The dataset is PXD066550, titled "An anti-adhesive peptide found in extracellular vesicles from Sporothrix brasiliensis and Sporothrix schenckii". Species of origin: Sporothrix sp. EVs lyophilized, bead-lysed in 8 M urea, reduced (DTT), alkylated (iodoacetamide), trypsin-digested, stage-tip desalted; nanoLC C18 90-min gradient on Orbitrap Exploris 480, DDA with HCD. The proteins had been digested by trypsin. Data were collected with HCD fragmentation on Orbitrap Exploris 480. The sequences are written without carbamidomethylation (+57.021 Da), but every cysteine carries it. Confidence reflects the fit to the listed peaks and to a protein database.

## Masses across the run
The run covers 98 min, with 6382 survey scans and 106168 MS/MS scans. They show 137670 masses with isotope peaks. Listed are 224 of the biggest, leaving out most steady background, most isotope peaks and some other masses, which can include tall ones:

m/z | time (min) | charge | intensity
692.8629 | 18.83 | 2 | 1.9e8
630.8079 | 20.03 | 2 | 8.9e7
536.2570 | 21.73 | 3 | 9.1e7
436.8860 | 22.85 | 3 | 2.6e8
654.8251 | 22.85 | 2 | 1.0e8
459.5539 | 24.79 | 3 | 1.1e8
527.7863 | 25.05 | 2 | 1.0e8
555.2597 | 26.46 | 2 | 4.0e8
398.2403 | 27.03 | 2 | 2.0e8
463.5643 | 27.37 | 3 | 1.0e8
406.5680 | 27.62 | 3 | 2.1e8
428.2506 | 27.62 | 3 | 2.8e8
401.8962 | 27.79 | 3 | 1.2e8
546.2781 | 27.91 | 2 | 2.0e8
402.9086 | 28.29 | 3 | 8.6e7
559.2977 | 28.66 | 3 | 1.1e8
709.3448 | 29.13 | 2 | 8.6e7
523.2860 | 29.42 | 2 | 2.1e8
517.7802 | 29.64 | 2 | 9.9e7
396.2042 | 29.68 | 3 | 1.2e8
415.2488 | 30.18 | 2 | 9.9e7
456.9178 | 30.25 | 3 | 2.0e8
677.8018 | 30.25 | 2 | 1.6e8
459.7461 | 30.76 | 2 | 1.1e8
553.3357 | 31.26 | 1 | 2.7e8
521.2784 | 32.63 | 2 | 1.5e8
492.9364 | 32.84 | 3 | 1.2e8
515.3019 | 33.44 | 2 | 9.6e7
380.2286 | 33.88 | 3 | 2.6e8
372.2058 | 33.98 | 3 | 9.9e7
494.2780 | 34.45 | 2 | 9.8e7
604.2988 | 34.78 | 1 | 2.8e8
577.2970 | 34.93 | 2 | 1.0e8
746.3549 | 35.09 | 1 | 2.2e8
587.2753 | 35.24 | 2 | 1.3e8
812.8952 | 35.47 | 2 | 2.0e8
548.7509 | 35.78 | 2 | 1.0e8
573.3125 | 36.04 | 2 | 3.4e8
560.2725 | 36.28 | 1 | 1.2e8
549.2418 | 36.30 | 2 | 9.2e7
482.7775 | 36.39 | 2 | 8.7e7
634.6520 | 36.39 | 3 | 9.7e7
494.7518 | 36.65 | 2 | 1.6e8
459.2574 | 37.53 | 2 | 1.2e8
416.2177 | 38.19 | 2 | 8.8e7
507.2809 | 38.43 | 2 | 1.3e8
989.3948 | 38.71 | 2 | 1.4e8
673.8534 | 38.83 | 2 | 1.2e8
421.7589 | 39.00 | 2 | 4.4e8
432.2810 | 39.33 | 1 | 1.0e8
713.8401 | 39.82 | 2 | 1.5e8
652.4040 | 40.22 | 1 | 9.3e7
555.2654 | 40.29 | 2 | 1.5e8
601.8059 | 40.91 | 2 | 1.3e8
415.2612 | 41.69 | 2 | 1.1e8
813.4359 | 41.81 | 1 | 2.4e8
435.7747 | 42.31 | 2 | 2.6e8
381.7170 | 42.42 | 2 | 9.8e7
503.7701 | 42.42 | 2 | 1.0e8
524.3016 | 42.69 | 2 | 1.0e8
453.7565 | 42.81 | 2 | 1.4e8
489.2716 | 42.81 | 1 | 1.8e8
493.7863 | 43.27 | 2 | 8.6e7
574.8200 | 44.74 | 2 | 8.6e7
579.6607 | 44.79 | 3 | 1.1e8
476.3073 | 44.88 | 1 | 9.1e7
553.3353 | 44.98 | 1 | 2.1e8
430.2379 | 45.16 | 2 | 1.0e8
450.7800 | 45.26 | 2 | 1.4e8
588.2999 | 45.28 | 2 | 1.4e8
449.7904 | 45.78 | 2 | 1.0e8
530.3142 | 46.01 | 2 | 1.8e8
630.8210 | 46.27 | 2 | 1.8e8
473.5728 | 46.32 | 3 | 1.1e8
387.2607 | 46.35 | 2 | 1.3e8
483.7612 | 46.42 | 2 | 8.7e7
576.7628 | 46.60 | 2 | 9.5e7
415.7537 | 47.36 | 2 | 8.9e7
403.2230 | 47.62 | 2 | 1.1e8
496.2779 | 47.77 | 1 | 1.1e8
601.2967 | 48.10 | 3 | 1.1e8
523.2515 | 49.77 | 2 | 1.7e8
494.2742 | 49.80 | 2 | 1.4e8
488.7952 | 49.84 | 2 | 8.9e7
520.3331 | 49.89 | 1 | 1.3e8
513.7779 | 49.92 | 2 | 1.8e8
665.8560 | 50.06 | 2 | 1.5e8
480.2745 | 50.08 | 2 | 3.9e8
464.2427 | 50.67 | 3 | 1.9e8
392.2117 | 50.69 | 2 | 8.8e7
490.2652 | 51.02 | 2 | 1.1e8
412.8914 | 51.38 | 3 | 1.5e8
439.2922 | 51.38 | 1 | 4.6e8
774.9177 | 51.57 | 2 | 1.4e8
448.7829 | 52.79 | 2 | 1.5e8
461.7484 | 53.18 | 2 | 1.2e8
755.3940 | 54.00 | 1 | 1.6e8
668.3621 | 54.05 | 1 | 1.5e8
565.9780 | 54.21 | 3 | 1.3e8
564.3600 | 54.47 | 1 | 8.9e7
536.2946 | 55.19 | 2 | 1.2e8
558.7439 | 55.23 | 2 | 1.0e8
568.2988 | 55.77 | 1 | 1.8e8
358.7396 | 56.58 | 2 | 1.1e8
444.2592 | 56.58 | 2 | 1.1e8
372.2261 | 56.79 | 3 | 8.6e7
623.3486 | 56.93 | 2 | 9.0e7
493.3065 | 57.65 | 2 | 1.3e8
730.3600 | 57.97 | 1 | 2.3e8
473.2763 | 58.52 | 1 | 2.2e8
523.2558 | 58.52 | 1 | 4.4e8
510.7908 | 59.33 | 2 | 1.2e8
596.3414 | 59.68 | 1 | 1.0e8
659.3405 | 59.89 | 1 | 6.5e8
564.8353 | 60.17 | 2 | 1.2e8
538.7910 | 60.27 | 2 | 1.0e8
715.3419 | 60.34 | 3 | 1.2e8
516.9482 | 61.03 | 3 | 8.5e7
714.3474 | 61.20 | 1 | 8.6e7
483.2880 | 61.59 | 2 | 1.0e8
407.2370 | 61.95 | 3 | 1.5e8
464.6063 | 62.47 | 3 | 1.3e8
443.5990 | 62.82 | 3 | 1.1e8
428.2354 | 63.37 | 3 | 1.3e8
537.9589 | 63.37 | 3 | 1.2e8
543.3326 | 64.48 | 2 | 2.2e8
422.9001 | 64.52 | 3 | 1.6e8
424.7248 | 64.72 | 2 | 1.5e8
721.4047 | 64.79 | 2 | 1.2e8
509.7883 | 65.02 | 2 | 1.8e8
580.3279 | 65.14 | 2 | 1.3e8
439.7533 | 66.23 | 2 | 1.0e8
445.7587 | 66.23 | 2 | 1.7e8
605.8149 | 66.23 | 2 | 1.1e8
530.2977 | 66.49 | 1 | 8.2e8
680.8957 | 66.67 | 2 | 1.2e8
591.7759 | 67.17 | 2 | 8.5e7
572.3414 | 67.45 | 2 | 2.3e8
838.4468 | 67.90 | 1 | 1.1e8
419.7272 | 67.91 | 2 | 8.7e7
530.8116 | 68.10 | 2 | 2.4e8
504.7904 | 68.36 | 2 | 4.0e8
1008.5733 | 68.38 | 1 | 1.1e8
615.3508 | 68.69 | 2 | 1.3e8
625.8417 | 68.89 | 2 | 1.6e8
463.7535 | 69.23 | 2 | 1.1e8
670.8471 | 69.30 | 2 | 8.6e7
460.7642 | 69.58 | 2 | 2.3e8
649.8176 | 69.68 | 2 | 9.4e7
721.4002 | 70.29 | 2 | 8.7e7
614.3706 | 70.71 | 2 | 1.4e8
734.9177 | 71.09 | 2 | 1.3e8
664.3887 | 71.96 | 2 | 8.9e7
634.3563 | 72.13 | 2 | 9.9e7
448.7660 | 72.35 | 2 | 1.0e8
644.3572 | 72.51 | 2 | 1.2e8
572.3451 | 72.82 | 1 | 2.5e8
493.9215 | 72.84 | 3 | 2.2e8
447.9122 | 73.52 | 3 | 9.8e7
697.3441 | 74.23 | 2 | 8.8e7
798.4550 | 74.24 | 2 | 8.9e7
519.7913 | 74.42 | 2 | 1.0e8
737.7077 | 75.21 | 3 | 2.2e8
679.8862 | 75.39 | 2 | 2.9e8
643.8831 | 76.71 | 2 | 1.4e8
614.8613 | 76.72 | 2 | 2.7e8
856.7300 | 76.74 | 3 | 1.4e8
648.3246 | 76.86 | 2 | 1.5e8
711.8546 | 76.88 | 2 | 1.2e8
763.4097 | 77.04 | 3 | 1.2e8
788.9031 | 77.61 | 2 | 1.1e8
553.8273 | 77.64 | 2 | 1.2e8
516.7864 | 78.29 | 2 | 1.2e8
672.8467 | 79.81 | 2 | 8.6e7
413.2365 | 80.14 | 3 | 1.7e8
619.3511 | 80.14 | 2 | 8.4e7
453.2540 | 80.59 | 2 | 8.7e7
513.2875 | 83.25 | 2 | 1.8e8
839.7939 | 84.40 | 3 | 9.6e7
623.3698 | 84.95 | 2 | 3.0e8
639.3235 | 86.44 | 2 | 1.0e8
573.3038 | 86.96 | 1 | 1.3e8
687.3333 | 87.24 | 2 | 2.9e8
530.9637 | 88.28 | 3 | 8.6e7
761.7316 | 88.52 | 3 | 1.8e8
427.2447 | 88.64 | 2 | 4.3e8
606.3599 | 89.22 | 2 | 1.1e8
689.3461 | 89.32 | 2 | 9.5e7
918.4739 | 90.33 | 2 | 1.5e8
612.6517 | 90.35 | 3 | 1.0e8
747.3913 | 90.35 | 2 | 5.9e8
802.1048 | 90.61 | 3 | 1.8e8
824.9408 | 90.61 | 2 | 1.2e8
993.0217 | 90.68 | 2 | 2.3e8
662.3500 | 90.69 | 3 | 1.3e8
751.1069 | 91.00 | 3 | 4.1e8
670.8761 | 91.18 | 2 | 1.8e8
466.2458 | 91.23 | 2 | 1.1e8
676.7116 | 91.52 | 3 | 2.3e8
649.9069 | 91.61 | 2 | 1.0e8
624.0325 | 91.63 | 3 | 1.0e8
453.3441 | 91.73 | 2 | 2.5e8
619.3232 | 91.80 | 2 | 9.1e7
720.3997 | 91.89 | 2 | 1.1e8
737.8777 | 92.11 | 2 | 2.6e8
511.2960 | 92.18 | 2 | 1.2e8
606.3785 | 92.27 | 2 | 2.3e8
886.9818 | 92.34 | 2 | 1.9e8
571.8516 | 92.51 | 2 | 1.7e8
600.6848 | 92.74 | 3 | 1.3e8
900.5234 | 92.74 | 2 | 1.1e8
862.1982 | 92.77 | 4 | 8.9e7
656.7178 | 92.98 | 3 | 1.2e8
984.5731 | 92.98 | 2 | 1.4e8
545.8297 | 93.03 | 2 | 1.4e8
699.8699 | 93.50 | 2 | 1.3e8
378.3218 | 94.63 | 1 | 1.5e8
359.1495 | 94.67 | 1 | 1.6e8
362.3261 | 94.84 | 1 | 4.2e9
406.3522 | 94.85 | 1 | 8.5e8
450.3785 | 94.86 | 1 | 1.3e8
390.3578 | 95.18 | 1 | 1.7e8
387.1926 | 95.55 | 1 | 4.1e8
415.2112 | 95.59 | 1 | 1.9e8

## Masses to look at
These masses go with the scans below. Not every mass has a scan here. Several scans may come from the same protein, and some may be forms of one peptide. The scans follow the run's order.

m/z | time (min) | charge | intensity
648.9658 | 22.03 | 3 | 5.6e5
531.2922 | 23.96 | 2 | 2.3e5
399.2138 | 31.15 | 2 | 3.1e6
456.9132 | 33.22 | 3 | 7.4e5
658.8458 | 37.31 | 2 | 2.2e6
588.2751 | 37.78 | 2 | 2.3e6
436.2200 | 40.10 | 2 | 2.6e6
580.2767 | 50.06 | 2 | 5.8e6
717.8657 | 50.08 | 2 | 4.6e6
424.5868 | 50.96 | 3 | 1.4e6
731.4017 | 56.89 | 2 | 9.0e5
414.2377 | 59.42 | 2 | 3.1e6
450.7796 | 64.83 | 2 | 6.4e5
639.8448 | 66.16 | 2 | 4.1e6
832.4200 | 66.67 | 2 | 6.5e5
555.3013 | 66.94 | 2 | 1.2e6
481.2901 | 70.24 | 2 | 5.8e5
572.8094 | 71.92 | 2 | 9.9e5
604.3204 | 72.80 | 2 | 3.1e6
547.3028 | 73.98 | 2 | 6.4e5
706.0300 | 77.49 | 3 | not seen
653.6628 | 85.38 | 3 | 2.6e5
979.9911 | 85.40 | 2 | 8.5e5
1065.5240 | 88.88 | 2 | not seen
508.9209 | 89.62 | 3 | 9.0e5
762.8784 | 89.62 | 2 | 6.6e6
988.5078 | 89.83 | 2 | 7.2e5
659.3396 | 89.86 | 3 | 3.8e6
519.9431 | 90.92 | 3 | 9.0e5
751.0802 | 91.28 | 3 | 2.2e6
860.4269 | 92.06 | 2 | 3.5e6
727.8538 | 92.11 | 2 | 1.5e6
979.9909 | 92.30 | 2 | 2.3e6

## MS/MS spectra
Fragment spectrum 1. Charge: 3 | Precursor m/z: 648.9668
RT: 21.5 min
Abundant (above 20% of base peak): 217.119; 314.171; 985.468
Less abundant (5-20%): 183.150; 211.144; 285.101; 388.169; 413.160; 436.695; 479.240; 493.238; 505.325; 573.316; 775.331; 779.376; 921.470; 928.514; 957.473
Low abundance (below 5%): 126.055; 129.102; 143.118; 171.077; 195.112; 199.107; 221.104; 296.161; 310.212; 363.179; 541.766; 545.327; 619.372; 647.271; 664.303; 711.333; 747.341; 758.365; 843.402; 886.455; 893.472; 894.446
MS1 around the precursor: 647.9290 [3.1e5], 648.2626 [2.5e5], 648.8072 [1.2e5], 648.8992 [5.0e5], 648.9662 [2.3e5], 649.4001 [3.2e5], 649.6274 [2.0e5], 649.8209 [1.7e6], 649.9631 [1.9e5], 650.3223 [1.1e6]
Proposed sequence: EESALNMFRQM[+15.9949]DLMGR at M+1
Probability: 15%
Runners-up: EESALNM[+15.9949]FRQMDLMGR at M+1 (15%)
From: Actin-related protein 2/3 complex subunit (arc1, A0ABP0BWA6, Sporothrix eucalyptigena), if the peptide is right
Fragment assignments (first sequence): 363.179: y3 | 775.331: b7 | 843.402: y14^2

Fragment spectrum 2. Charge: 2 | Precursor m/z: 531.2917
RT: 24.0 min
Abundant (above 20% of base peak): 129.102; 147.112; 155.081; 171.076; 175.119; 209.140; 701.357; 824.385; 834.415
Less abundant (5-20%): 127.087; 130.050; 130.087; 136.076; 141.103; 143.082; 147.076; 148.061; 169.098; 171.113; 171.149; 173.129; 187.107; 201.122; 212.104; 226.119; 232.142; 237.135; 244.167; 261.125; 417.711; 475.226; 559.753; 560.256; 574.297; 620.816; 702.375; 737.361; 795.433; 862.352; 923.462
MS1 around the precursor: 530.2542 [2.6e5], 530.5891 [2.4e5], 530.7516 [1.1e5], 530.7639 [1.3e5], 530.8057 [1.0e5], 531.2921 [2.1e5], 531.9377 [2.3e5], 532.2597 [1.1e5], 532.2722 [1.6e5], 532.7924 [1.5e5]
Proposed sequence: KVPYVAGDGR
Probability: 98%
Runners-up: none found
From: Oligosaccharyl transferase subunit ost3/OST6 (OST3, A0ABP0ANW1, Sporothrix eucalyptigena)
Fragment assignments: 136.076: imm. Y | 175.119: y1 | 232.142: y2 | 417.711: y8^2 | 475.226: y5 | 574.297: y6 | 737.361: y7 | 834.415: y8

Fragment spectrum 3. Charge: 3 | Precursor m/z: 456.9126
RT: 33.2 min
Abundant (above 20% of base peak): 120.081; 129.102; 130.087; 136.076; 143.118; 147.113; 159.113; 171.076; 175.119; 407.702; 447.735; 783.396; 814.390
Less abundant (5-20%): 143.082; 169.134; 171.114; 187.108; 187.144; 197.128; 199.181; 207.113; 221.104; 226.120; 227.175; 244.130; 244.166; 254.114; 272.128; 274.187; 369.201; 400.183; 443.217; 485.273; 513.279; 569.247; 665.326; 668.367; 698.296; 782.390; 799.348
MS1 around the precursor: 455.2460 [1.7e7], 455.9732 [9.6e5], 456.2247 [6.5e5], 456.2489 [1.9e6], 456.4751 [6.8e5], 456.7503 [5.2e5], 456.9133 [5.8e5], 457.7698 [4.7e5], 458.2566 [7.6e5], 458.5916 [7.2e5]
Proposed sequence: SVLLAAGSTDAHAR
Probability: 55%
Runners-up: DKLLAYGTNM[+15.9949]VK (15%)
From: Actin-related protein 2/3 complex subunit (arc1, A0ABP0BWA6, Sporothrix eucalyptigena), if the peptide is right
Fragment assignments (first sequence): 159.113: a2 | 175.119: y1 | 187.108: b2 | 443.217: y9^2 | 814.390: y8

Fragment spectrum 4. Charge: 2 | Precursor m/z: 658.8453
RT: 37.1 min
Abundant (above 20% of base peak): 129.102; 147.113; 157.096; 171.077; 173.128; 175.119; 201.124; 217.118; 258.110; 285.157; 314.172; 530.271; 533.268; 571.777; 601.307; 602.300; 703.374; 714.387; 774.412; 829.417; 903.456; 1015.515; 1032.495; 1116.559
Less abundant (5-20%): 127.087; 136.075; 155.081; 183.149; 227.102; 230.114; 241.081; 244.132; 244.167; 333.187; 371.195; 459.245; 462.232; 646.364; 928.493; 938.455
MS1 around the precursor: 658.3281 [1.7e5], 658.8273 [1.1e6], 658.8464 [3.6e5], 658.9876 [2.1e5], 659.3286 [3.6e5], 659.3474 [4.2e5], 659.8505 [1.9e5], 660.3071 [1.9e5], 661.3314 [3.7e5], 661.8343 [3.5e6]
Proposed sequence: TVTSVDIAPNSGR
Probability: 99%
Runners-up: none found
From: Actin-related protein 2/3 complex subunit (arc1, A0ABP0BWA6, Sporothrix eucalyptigena)
Fragment assignments: 173.128: a2 | 175.119: y1 | 201.124: b2 | 371.195: b4-18 | 530.271: y5 | 601.307: y6 | 714.387: y7 | 829.417: y8 | 928.493: y9 | 1015.515: y10 | 1116.559: y11
Another precursor seems to contribute: GVQEEAGLAETGR (2+, m/z 658.83): 157.096: b2 | 285.157: b3 | 333.187: y3 | 462.232: y4 | 533.268: y5 | 703.374: y7 | 774.412: y8 | 903.456: y9 | 1032.495: y10

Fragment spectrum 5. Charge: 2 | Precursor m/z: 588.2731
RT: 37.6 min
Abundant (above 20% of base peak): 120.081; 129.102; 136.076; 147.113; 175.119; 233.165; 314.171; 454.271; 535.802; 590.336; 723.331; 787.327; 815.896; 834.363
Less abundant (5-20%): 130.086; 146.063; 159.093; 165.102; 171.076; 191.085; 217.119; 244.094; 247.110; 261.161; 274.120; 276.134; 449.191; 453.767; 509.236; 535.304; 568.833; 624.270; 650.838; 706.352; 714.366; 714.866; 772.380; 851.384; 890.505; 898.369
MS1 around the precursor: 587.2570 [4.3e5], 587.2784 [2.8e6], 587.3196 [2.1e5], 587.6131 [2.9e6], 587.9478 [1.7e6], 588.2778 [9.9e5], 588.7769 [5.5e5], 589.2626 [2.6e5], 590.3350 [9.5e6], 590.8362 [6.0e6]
Proposed sequence: LFQYDQM[+15.9949]SK
Probability: 99%
Runners-up: none found
From: Vesicular-fusion protein S17 (SEC17, A0ABP0CLP4, Sporothrix eucalyptigena)
Fragment assignments: 120.081: imm. F | 129.102: y1-18 | 130.086: y1-17 | 136.076: imm. Y | 147.113: y1 | 217.119: y2-17 | 233.165: a2 | 261.161: b2 | 449.191: y7-18^2 | 509.236: y4 | 624.270: y5 | 723.331: y6-64 | 787.327: y6 | 851.384: y7-64 | 898.369: y7-17

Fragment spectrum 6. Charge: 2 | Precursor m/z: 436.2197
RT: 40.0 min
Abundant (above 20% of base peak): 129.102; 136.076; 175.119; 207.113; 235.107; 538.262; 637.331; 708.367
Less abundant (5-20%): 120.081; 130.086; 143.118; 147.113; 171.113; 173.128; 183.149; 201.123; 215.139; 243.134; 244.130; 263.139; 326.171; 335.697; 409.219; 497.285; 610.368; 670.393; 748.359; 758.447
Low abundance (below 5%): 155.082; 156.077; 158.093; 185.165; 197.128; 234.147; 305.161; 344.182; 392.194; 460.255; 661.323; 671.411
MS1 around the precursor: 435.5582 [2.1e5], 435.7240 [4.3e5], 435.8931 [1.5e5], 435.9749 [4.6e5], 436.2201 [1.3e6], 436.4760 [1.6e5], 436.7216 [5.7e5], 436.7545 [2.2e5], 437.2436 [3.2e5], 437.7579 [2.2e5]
Proposed sequence: YAVESFR
Probability: 90%
Runners-up: none found
From: 3-ketoacyl-CoA thiolase (SEUCBS140593_008195, A0ABP0CJH0, Sporothrix eucalyptigena)
Fragment assignments: 120.081: imm. F | 136.076: imm. Y | 143.118: internal-AV-28 | 158.093: y1-17 | 171.113: internal-AV | 175.119: y1 | 207.113: a2 | 235.107: b2 | 305.161: y2-17 | 392.194: y3-17 | 409.219: y3 | 538.262: y4 | 637.331: y5 | 708.367: y6

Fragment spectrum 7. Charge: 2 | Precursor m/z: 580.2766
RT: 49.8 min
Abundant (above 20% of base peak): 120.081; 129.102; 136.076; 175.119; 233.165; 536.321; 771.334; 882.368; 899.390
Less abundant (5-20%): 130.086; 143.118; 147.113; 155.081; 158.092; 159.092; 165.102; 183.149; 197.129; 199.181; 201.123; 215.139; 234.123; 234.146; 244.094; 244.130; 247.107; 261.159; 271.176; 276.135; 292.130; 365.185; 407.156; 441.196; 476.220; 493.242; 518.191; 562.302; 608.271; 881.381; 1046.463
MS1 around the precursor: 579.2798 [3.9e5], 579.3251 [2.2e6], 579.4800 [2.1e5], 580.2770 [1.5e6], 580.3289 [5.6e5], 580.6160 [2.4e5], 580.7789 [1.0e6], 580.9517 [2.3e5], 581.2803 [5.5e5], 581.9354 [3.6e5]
Compared with scan 5, this peptide measures about 15.99 Da lighter. The peaks in common include that scan's b2 and y1. Shifted by that mass: that scan's y4 to 493.242, y5 to 608.271, y6 to 771.334.
Proposed sequence: LFQYDQMSK
Probability: 99%
Runners-up: none found
From: Vesicular-fusion protein S17 (SEC17, A0ABP0CLP4, Sporothrix eucalyptigena)
Fragment assignments: 120.081: imm. F | 129.102: y1-18 | 130.086: y1-17 | 136.076: imm. Y | 147.113: y1 | 233.165: a2 | 234.146: y2 | 244.094: internal-DQ | 261.159: b2 | 276.135: internal-FQ | 292.130: internal-QY | 365.185: y3 | 407.156: internal-QYD | 441.196: y7-18^2 | 476.220: y4-17 | 493.242: y4 | 608.271: y5 | 771.334: y6 | 881.381: y7-18 | 882.368: y7-17 | 899.390: y7 | 1046.463: y8

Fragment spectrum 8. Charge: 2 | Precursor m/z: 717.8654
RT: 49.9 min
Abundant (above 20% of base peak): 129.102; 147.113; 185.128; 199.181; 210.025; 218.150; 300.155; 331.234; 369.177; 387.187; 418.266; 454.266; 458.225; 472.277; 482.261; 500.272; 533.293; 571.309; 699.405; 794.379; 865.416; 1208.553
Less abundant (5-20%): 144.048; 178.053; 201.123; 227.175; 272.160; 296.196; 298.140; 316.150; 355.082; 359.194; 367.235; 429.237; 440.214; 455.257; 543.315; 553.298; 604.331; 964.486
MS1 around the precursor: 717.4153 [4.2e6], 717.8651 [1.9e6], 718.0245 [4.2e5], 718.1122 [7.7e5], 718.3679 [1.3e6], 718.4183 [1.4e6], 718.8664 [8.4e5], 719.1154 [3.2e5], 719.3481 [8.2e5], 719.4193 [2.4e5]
Proposed sequence: IIDEVAPNSSFSR
Probability: 90%
Runners-up: none found
From: DUF221 domain protein (SEUCBS140593_000922, A0ABP0ATY9, Sporothrix eucalyptigena)
Fragment assignments: 199.181: a2 | 227.175: b2 | 794.379: y7 | 865.416: y8 | 964.486: y9 | 1208.553: y11

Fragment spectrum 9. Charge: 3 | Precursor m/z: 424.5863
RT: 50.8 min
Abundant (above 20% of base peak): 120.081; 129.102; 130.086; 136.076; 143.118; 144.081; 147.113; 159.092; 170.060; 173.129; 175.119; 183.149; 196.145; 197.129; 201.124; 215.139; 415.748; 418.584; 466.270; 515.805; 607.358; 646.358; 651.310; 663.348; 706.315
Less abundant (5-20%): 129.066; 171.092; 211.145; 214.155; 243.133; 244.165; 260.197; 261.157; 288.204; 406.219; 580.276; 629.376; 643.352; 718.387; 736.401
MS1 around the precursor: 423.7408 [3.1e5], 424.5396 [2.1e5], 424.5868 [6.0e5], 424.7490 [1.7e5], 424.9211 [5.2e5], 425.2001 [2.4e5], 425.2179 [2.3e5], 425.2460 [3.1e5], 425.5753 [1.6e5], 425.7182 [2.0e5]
Proposed sequence: QIVTGLSELRR
Probability: 90%
Runners-up: none found
From: 3-ketoacyl-CoA thiolase (SEUCBS140593_008195, A0ABP0CJH0, Sporothrix eucalyptigena)
Fragment assignments: 175.119: y1 | 214.155: a2 | 415.748: y7^2 | 418.584: parent-18^3 | 466.270: y8^2 | 515.805: y9^2 | 643.352: y5-17

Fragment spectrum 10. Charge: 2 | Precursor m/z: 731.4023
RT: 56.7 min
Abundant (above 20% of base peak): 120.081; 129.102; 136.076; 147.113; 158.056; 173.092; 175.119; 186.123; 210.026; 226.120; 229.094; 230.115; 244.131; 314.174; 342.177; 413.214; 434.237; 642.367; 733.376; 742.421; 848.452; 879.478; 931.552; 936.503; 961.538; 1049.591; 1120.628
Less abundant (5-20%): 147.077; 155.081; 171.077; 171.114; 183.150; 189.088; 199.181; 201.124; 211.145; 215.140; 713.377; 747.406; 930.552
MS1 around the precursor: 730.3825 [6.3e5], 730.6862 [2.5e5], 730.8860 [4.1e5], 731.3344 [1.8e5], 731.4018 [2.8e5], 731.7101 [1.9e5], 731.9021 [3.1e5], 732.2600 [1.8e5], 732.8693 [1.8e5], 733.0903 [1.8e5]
Proposed sequence: [+43.0058]-GGAIALGHPLGATGAR
Probability: 85%
Runners-up: none found
From: 3-ketoacyl-CoA thiolase (SEUCBS140593_008195, A0ABP0CJH0, Sporothrix eucalyptigena)
Fragment assignments: 155.081: internal-AT-18 | 158.056: b2 | 171.114: internal-LG | 173.092: internal-AT | 175.119: y1 | 183.150: internal-PL-28 | 211.145: internal-PL | 229.094: b3 | 230.115: internal-GAT | 342.177: b4 | 413.214: b5 | 742.421: y8 | 879.478: y9 | 936.503: y10 | 1049.591: y11 | 1120.628: y12

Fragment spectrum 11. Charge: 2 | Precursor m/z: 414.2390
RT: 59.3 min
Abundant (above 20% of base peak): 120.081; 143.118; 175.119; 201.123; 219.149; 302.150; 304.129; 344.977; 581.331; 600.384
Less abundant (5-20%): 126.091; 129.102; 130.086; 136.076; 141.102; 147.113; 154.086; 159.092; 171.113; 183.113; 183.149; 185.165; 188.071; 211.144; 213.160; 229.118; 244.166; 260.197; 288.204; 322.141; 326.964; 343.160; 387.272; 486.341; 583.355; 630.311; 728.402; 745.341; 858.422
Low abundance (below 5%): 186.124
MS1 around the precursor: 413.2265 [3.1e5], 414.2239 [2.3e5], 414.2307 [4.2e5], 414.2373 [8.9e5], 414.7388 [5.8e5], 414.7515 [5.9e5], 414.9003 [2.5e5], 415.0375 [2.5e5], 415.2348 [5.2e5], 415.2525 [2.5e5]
Proposed sequence: VFSSFLK
Probability: 95%
Runners-up: none found
From: Actin-related protein 2/3 complex subunit (arc1, A0ABP0BWA6, Sporothrix eucalyptigena)
Fragment assignments: 120.081: imm. F | 129.102: y1-18 | 130.086: y1-17 | 147.113: y1 | 219.149: a2 | 260.197: y2 | 304.129: internal-FSS-18 | 322.141: internal-FSS | 581.331: y5 | 728.402: y6

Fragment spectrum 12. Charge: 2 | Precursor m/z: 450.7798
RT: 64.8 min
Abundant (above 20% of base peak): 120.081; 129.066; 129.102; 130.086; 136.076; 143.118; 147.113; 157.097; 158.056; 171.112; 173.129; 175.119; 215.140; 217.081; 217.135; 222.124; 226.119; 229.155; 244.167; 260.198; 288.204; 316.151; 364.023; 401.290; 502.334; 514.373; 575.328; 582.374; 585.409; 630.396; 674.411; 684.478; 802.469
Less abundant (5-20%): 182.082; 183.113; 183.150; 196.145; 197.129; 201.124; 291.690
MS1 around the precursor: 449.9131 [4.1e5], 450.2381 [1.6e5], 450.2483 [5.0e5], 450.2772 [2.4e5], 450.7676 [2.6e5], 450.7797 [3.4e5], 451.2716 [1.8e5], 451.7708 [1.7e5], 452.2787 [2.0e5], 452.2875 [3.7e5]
Proposed sequence: TDVALLLR
Probability: 99%
Runners-up: none found
From: Midasin (MDN1, A0ABP0BXH1, Sporothrix eucalyptigena)
Fragment assignments: 175.119: y1 | 217.081: b2 | 288.204: y2 | 316.151: b3 | 401.290: y3 | 514.373: y4 | 585.409: y5 | 684.478: y6

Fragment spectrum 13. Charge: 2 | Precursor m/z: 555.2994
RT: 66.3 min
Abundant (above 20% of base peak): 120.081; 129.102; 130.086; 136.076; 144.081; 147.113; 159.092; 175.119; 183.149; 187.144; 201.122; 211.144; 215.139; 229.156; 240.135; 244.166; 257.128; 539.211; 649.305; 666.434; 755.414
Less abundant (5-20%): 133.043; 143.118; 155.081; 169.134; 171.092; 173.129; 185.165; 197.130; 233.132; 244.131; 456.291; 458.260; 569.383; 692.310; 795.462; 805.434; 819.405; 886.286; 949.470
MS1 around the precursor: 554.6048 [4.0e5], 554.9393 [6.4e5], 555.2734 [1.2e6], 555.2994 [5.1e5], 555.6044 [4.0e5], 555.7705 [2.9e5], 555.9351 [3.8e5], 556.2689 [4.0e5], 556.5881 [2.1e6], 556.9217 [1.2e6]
Proposed sequence: TLM[+15.9949]LYDIPK
Probability: 90%
Runners-up: none found
From: DUF221 domain protein (SEUCBS140593_000922, A0ABP0ATY9, Sporothrix eucalyptigena)
Fragment assignments: 129.102: y1-18 | 130.086: y1-17 | 136.076: imm. Y | 147.113: y1 | 187.144: a2 | 197.130: b2-18 | 215.139: b2 | 244.166: y2

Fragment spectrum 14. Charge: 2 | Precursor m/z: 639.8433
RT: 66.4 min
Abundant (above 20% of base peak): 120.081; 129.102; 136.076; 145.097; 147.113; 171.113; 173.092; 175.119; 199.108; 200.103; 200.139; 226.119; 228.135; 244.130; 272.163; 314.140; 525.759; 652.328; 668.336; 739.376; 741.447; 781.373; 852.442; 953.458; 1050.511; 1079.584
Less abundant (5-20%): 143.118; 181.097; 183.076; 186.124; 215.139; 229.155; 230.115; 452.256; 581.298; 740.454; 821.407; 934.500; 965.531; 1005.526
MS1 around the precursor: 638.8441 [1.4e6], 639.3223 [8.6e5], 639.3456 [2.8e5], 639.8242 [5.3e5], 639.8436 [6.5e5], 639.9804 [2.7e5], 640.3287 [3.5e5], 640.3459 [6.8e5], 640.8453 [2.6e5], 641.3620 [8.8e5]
Proposed sequence: AQNILASVYSGR
Probability: 99%
Runners-up: none found
From: DUF221 domain protein (SEUCBS140593_000922, A0ABP0ATY9, Sporothrix eucalyptigena)
Fragment assignments: 136.076: imm. Y | 175.119: y1 | 183.076: b2-17 | 200.103: b2 | 272.163: internal-LAS | 314.140: b3 | 581.298: y5 | 668.336: y6 | 739.376: y7 | 852.442: y8 | 965.531: y9 | 1079.584: y10

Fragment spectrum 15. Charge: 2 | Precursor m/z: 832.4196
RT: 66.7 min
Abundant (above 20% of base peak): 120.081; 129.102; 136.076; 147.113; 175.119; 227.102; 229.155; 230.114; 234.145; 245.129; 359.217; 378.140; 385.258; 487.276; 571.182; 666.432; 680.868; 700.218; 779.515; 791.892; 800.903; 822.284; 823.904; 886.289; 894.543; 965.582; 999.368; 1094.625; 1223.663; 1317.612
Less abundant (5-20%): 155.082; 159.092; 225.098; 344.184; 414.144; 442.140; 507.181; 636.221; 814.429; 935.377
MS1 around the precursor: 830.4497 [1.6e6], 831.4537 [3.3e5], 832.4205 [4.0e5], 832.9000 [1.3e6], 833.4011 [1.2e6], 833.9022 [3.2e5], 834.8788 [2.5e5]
Proposed sequence: unknown

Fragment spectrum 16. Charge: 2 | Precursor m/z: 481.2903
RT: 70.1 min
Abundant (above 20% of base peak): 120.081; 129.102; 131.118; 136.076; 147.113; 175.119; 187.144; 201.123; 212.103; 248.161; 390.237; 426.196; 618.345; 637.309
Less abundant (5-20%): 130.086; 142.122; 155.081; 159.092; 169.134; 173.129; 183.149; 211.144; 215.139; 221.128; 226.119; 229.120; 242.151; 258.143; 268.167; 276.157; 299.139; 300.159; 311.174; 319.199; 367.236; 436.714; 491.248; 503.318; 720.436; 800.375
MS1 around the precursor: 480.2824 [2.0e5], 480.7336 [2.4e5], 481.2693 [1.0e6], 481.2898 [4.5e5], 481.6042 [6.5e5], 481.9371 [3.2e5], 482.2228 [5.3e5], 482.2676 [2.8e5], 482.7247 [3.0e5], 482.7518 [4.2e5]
Proposed sequence: LQLAFIEK
Probability: 90%
Runners-up: none found
From: Bud site selection protein 6 (BUD6, A0ABP0CL94, Sporothrix eucalyptigena)
Fragment assignments: 120.081: imm. F | 129.102: y1-18 | 130.086: y1-17 | 147.113: y1 | 242.151: b2 | 258.143: y2-18 | 276.157: y2 | 720.436: y6

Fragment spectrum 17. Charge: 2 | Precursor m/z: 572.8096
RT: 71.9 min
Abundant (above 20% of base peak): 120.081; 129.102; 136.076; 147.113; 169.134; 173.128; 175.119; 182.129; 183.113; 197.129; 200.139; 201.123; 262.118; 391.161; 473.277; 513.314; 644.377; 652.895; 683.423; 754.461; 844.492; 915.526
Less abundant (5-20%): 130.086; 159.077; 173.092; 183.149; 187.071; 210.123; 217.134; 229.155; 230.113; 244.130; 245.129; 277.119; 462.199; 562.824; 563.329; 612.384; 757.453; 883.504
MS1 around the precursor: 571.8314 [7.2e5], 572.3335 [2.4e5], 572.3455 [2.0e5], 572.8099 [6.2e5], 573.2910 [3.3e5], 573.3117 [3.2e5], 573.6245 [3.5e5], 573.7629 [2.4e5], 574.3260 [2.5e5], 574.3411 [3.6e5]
Proposed sequence: [+43.0058]-AFEAAVPIQR
Probability: 85%
Runners-up: none found
From: Vesicular-fusion protein S17 (SEC17, A0ABP0CLP4, Sporothrix eucalyptigena)
Fragment assignments: 120.081: imm. F | 175.119: y1 | 262.118: b2 | 391.161: b3 | 462.199: b4 | 513.314: y4 | 612.384: y5 | 683.423: y6 | 754.461: y7 | 883.504: y8

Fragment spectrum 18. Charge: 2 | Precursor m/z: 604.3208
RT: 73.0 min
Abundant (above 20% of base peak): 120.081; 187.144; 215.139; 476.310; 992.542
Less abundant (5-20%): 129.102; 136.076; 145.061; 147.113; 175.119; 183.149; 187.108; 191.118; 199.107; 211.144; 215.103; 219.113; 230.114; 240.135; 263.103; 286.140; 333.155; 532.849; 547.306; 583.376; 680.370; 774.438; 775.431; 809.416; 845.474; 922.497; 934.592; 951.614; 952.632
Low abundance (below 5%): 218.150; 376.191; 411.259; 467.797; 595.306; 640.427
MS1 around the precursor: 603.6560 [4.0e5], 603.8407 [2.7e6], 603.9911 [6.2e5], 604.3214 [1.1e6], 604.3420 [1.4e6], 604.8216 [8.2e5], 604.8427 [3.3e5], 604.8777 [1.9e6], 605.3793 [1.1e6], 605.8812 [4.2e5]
Proposed sequence: VDAIEYLTQR
Probability: 99%
Runners-up: none found
From: DUF221 domain protein (SEUCBS140593_000922, A0ABP0ATY9, Sporothrix eucalyptigena)
Fragment assignments: 136.076: imm. Y | 175.119: y1 | 187.108: a2 | 215.103: b2 | 286.140: b3 | 680.370: y5 | 809.416: y6 | 922.497: y7
Another precursor seems to contribute: TIFANITEVAK (2+, m/z 603.84): 147.113: y1 | 215.139: b2 | 218.150: y2 | 547.306: y5 | 774.438: y7 | 845.474: y8 | 992.542: y9

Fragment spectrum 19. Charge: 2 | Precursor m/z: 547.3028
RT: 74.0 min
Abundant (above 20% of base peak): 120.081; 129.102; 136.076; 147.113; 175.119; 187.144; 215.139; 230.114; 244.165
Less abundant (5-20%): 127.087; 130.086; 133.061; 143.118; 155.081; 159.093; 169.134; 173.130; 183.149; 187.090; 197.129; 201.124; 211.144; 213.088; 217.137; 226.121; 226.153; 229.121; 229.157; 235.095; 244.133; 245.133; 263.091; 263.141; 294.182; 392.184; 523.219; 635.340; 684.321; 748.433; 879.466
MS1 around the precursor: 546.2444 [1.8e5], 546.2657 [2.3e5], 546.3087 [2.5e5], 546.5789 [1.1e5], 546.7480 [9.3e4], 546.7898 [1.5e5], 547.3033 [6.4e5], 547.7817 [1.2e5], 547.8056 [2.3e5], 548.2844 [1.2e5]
Compared with scan 13, the neutral mass is about 15.99 Da lighter. The peaks in common include scan 13's b2, y1 and y2.
Proposed sequence: TLMLYDIPK
Probability: 99%
Runners-up: none found
From: DUF221 domain protein (SEUCBS140593_000922, A0ABP0ATY9, Sporothrix eucalyptigena)
Fragment assignments: 129.102: y1-18 | 130.086: y1-17 | 136.076: imm. Y | 147.113: y1 | 183.149: internal-IP-28 | 187.144: a2 | 197.129: b2-18 | 211.144: internal-IP | 215.139: b2 | 217.137: internal-LM-28 | 226.153: y2-18 | 244.165: y2 | 245.133: internal-LM | 392.184: internal-LYD | 523.219: internal-MLYD | 635.340: y5 | 879.466: y7

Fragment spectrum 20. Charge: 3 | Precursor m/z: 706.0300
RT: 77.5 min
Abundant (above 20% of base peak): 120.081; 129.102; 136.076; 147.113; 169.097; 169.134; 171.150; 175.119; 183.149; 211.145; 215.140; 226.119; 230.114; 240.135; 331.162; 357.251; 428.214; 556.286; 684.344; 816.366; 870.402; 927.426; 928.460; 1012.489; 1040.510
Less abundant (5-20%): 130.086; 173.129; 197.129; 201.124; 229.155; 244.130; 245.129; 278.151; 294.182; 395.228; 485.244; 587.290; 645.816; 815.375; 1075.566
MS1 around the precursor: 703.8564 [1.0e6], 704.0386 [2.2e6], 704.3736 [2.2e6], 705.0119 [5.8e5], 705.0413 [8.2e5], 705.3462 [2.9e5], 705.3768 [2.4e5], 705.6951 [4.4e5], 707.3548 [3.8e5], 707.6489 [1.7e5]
Proposed sequence: RAEQAQADGLFDDEIVPIK at M+1
Probability: 99%
Runners-up: none found
From: 3-ketoacyl-CoA thiolase (SEUCBS140593_008195, A0ABP0CJH0, Sporothrix eucalyptigena)
Fragment assignments: 120.081: imm. F | 129.102: y1-18 | 130.086: y1-17 | 147.113: y1 | 357.251: y3 | 485.244: b4 | 556.286: b5 | 684.344: b6 | 870.402: b8 | 927.426: b9 | 928.460: b17^2 | 1040.510: b10 | 1075.566: y9

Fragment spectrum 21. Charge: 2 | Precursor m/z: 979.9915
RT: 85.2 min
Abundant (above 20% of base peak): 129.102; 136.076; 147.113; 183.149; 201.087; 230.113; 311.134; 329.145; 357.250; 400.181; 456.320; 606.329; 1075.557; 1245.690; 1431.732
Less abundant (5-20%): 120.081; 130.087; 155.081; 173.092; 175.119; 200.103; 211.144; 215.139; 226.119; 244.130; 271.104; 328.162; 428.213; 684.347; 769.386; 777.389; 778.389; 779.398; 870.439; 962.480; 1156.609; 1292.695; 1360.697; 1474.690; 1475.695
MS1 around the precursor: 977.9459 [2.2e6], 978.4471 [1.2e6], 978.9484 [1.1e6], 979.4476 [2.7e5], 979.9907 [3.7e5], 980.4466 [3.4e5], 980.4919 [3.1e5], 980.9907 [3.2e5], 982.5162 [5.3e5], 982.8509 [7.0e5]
Proposed sequence: AEQAQADGLFDDEIVPIK
Probability: 99%
Runners-up: none found
From: 3-ketoacyl-CoA thiolase (SEUCBS140593_008195, A0ABP0CJH0, Sporothrix eucalyptigena)
Fragment assignments: 120.081: imm. F | 129.102: y1-18 | 130.087: y1-17 | 147.113: y1 | 173.092: a2 | 183.149: internal-PI-28 | 200.103: internal-QA | 201.087: b2 | 211.144: internal-PI | 311.134: b3-18 | 328.162: internal-QAQ | 329.145: b3 | 357.250: y3 | 400.181: b4 | 456.320: y4 | 1075.557: y9 | 1360.697: y12 | 1431.732: y13

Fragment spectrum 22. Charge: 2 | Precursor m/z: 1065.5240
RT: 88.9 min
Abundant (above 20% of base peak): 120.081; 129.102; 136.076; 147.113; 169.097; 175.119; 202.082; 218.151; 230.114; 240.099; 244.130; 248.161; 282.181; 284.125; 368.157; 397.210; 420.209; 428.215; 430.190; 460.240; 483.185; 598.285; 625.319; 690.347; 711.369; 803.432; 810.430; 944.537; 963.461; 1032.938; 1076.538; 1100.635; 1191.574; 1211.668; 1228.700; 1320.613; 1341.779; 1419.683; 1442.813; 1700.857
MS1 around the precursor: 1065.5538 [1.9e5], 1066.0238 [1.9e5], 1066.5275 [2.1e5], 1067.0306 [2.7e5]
Proposed sequence: no reliable match

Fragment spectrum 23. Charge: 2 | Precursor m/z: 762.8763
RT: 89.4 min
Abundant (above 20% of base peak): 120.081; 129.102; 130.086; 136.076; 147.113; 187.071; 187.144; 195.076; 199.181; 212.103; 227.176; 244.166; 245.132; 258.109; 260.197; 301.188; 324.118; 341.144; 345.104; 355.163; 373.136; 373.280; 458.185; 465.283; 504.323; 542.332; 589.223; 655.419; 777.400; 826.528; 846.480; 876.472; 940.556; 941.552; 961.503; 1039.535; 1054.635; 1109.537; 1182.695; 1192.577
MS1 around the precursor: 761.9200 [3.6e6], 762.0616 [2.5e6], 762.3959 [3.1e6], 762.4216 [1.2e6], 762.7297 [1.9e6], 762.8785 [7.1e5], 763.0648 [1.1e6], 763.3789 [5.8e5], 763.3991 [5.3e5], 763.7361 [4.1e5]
Proposed sequence: DAADLYVQAANAFR
Probability: 90%
Runners-up: none found
From: Vesicular-fusion protein S17 (SEC17, A0ABP0CLP4, Sporothrix eucalyptigena)
Fragment assignments: 120.081: imm. F | 136.076: imm. Y | 187.071: b2 | 258.109: b3 | 373.136: b4 | 777.400: y7 | 876.472: y8 | 1039.535: y9
Another precursor seems to contribute: IITHPNFNGNTLDNDIMLIK (3+, m/z 761.73): 147.113: y1 | 227.176: b2 | 260.197: y2 | 373.280: y3 | 465.283: b4 | 504.323: y4 | 846.480: y7 | 961.503: y8

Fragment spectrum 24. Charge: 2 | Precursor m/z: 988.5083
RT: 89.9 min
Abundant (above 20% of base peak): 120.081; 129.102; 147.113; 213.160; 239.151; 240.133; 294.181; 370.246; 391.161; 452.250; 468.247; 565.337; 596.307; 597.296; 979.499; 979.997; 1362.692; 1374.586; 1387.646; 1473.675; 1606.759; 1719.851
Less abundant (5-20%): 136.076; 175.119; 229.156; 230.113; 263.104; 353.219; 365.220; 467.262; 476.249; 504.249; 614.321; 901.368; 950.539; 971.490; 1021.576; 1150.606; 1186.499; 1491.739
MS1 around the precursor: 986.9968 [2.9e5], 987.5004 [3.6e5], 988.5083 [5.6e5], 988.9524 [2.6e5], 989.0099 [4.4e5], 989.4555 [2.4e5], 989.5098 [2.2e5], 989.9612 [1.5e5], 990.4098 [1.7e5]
Proposed sequence: QKLDEPDEAANTLVSAFK
Probability: 98%
Runners-up: none found
From: Vesicular-fusion protein S17 (SEC17, A0ABP0CLP4, Sporothrix eucalyptigena)
Fragment assignments: 120.081: imm. F | 129.102: y1-18 | 147.113: y1 | 213.160: internal-LV | 239.151: b2-18 | 240.133: b2-17 | 294.181: y2 | 353.219: b3-17 | 365.220: y3 | 370.246: b3 | 452.250: y4 | 467.262: b4-18 | 468.247: b4-17 | 596.307: b5-18 | 597.296: b5-17 | 614.321: b5 | 950.539: y9 | 979.499: parent-18^2 | 979.997: parent-17^2 | 1021.576: y10 | 1150.606: y11 | 1362.692: y13 | 1491.739: y14 | 1606.759: y15 | 1719.851: y16

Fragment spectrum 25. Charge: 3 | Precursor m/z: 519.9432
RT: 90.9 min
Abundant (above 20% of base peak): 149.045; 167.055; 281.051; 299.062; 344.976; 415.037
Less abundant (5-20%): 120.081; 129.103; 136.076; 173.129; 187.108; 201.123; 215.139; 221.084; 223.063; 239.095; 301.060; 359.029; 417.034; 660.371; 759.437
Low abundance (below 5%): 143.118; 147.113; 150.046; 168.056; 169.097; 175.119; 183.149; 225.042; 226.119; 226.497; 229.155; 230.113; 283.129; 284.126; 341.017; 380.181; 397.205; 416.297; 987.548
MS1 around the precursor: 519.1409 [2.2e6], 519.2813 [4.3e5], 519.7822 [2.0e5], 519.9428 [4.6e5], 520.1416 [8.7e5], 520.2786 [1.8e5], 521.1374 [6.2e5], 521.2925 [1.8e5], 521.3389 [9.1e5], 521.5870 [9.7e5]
Proposed sequence: VDDLQDLVEDLRK
Probability: 90%
Runners-up: none found
From: Bud site selection protein 6 (BUD6, A0ABP0CL94, Sporothrix eucalyptigena)
Fragment assignments: 129.103: y1-18 | 147.113: y1 | 187.108: a2 | 416.297: y3 | 660.371: y5 | 759.437: y6 | 987.548: y8

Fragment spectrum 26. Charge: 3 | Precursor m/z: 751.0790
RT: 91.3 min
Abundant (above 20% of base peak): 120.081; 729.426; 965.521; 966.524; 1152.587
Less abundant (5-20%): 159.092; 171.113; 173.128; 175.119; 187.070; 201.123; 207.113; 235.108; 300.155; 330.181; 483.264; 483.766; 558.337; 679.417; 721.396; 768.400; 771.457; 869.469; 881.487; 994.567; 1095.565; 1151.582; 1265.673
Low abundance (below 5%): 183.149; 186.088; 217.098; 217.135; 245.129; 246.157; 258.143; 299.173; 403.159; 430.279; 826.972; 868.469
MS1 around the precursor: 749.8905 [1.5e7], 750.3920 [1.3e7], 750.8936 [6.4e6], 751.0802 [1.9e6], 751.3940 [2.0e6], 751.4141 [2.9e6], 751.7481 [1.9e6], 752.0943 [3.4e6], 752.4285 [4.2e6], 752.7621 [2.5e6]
Proposed sequence: LATRPNDIIWDNLPLTAATR
Probability: 90%
Runners-up: none found
From: DUF221 domain protein (SEUCBS140593_000922, A0ABP0ATY9, Sporothrix eucalyptigena)
Fragment assignments: 159.092: imm. W | 175.119: y1 | 330.181: y3-17 | 729.426: y7 | 768.400: b7 | 881.487: b8 | 994.567: b9

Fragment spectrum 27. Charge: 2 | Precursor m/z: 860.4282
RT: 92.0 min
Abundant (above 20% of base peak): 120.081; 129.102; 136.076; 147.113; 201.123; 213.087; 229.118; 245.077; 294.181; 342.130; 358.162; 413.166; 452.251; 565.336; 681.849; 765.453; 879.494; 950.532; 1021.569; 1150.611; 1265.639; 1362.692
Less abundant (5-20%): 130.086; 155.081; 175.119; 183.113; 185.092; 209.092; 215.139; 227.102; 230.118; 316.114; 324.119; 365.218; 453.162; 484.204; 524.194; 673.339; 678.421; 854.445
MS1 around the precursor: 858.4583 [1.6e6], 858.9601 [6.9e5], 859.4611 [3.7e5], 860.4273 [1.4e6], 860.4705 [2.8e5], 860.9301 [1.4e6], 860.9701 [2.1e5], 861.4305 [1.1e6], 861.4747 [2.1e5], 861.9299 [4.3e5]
Relative to scan 24, the neutral mass is about 256.16 Da lighter. Recurring here: that scan's y1, y2, y3, y4, y9, y10, y11 and y13. Shifted by that mass: scan 24's b5 to 358.162 (b3 here).
Proposed sequence: LDEPDEAANTLVSAFK
Probability: 98%
Runners-up: none found
From: Vesicular-fusion protein S17 (SEC17, A0ABP0CLP4, Sporothrix eucalyptigena)
Fragment assignments: 120.081: imm. F | 129.102: y1-18 | 130.086: y1-17 | 147.113: y1 | 185.092: internal-PD-28 | 201.123: a2 | 209.092: internal-EP-18 | 213.087: internal-PD | 215.139: internal-TL | 227.102: internal-EP | 229.118: b2 | 245.077: internal-DE | 294.181: y2 | 316.114: internal-DEA | 324.119: internal-DEP-18 | 342.130: internal-DEP | 358.162: b3 | 365.218: y3 | 413.166: internal-PDEA | 452.251: y4 | 484.204: internal-PDEAA | 673.339: y13-17^2 | 681.849: y13^2 | 765.453: y7 | 879.494: y8 | 950.532: y9 | 1021.569: y10 | 1150.611: y11 | 1265.639: y12 | 1362.692: y13

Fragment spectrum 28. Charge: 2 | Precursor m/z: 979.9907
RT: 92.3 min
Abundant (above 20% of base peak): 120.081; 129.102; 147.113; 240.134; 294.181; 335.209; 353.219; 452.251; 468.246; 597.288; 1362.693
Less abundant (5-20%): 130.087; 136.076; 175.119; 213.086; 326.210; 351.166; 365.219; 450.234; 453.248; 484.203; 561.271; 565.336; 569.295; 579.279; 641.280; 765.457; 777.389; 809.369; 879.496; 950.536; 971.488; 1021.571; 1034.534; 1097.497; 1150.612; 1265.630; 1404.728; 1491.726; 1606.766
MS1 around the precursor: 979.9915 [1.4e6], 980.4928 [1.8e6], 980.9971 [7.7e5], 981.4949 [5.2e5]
Compared with scan 24, this peptide measures about 17.04 Da lighter. Recurring here: that scan's y3, y4, y9, y10, y11, y13, y14 and y15. Moved by the same mass: scan 24's b3 to 353.219, b5 to 597.288.
Proposed sequence: [-17.0265]-QKLDEPDEAANTLVSAFK
Probability: 98%
Runners-up: none found
From: Vesicular-fusion protein S17 (SEC17, A0ABP0CLP4, Sporothrix eucalyptigena)
Fragment assignments: 120.081: imm. F | 129.102: y1-18 | 130.087: y1-17 | 147.113: y1 | 213.086: internal-PD | 240.134: b2 | 294.181: y2 | 335.209: b3-18 | 353.219: b3 | 365.219: y3 | 450.234: b4-18 | 452.251: y4 | 468.246: b4 | 484.203: internal-PDEAA | 569.295: a5 | 579.279: b5-18 | 597.288: b5 | 765.457: y7 | 809.369: b7 | 879.496: y8 | 950.536: y9 | 1021.571: y10 | 1150.612: y11 | 1265.630: y12 | 1362.693: y13 | 1491.726: y14 | 1606.766: y15

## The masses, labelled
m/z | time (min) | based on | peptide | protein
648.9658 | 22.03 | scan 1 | EESALNMFRQM[+15.9949]DLMGR at M+1 (only a guess) | arc1, if the peptide is right
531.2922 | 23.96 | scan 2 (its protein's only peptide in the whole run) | KVPYVAGDGR | OST3 (rests on one peptide)
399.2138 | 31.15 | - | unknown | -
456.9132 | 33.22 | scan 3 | SVLLAAGSTDAHAR (uncertain) | arc1, if the peptide is right
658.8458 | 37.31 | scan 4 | TVTSVDIAPNSGR | arc1
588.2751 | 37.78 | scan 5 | LFQYDQM[+15.9949]SK | SEC17
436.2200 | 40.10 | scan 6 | YAVESFR | 3-ketoacyl-CoA thiolase (A0ABP0CJH0)
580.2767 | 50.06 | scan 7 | LFQYDQMSK | SEC17
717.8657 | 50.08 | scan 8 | IIDEVAPNSSFSR | DUF221 domain protein (A0ABP0ATY9)
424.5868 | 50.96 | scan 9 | QIVTGLSELRR | 3-ketoacyl-CoA thiolase (A0ABP0CJH0)
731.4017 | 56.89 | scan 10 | [+43.0058]-GGAIALGHPLGATGAR | 3-ketoacyl-CoA thiolase (A0ABP0CJH0)
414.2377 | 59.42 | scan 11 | VFSSFLK | arc1
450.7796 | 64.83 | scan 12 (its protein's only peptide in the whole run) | TDVALLLR | MDN1 (rests on one peptide)
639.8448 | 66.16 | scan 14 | AQNILASVYSGR | DUF221 domain protein (A0ABP0ATY9)
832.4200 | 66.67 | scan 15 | unknown | -
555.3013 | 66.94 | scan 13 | TLM[+15.9949]LYDIPK | DUF221 domain protein (A0ABP0ATY9)
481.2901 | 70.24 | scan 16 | LQLAFIEK | BUD6
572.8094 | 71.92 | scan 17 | [+43.0058]-AFEAAVPIQR | SEC17
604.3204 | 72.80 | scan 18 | VDAIEYLTQR | DUF221 domain protein (A0ABP0ATY9)
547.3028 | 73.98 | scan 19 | TLMLYDIPK | DUF221 domain protein (A0ABP0ATY9)
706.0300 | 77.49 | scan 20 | RAEQAQADGLFDDEIVPIK at M+1 | 3-ketoacyl-CoA thiolase (A0ABP0CJH0)
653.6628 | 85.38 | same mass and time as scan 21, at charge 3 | AEQAQADGLFDDEIVPIK | 3-ketoacyl-CoA thiolase (A0ABP0CJH0)
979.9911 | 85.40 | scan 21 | AEQAQADGLFDDEIVPIK | 3-ketoacyl-CoA thiolase (A0ABP0CJH0)
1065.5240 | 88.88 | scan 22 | unknown | -
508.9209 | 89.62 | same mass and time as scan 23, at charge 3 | DAADLYVQAANAFR | SEC17
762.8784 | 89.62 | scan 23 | DAADLYVQAANAFR | SEC17
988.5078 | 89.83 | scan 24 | QKLDEPDEAANTLVSAFK | SEC17
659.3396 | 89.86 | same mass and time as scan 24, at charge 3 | QKLDEPDEAANTLVSAFK | SEC17
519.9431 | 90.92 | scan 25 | VDDLQDLVEDLRK | BUD6
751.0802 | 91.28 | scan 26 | LATRPNDIIWDNLPLTAATR | DUF221 domain protein (A0ABP0ATY9)
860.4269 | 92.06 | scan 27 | LDEPDEAANTLVSAFK | SEC17
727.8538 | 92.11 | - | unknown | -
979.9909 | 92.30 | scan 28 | [-17.0265]-QKLDEPDEAANTLVSAFK | SEC17

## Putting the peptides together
- Scans 4 and 11: 2 peptides of Actin-related protein 2/3 complex subunit (arc1, A0ABP0BWA6, Sporothrix eucalyptigena). These scans cover residues 56-68 and 170-176 of its 365 residues. Scans 1 and 3 may belong here too.
- Scans 5, 7, 17, 23, 24, 27 and 28: 5 peptides of Vesicular-fusion protein S17 (SEC17, A0ABP0CLP4, Sporothrix eucalyptigena). These scans cover residues 35-48, 59-86 and 261-269 of its 293 residues.
- Scans 6, 9, 10, 20 and 21: 5 peptides of 3-ketoacyl-CoA thiolase (SEUCBS140593_008195, A0ABP0CJH0, Sporothrix eucalyptigena). These scans cover residues 194-219 and 363-389 of its 415 residues.
- Scans 8, 13, 14, 18, 19 and 26: 5 peptides of DUF221 domain protein (SEUCBS140593_000922, A0ABP0ATY9, Sporothrix eucalyptigena). These scans cover residues 220-228, 239-251, 314-323, 376-395 and 769-780 of its 1118 residues.
- Scans 16 and 25: 2 peptides of Bud site selection protein 6 (BUD6, A0ABP0CL94, Sporothrix eucalyptigena). These scans cover residues 602-609 and 826-838 of its 1121 residues.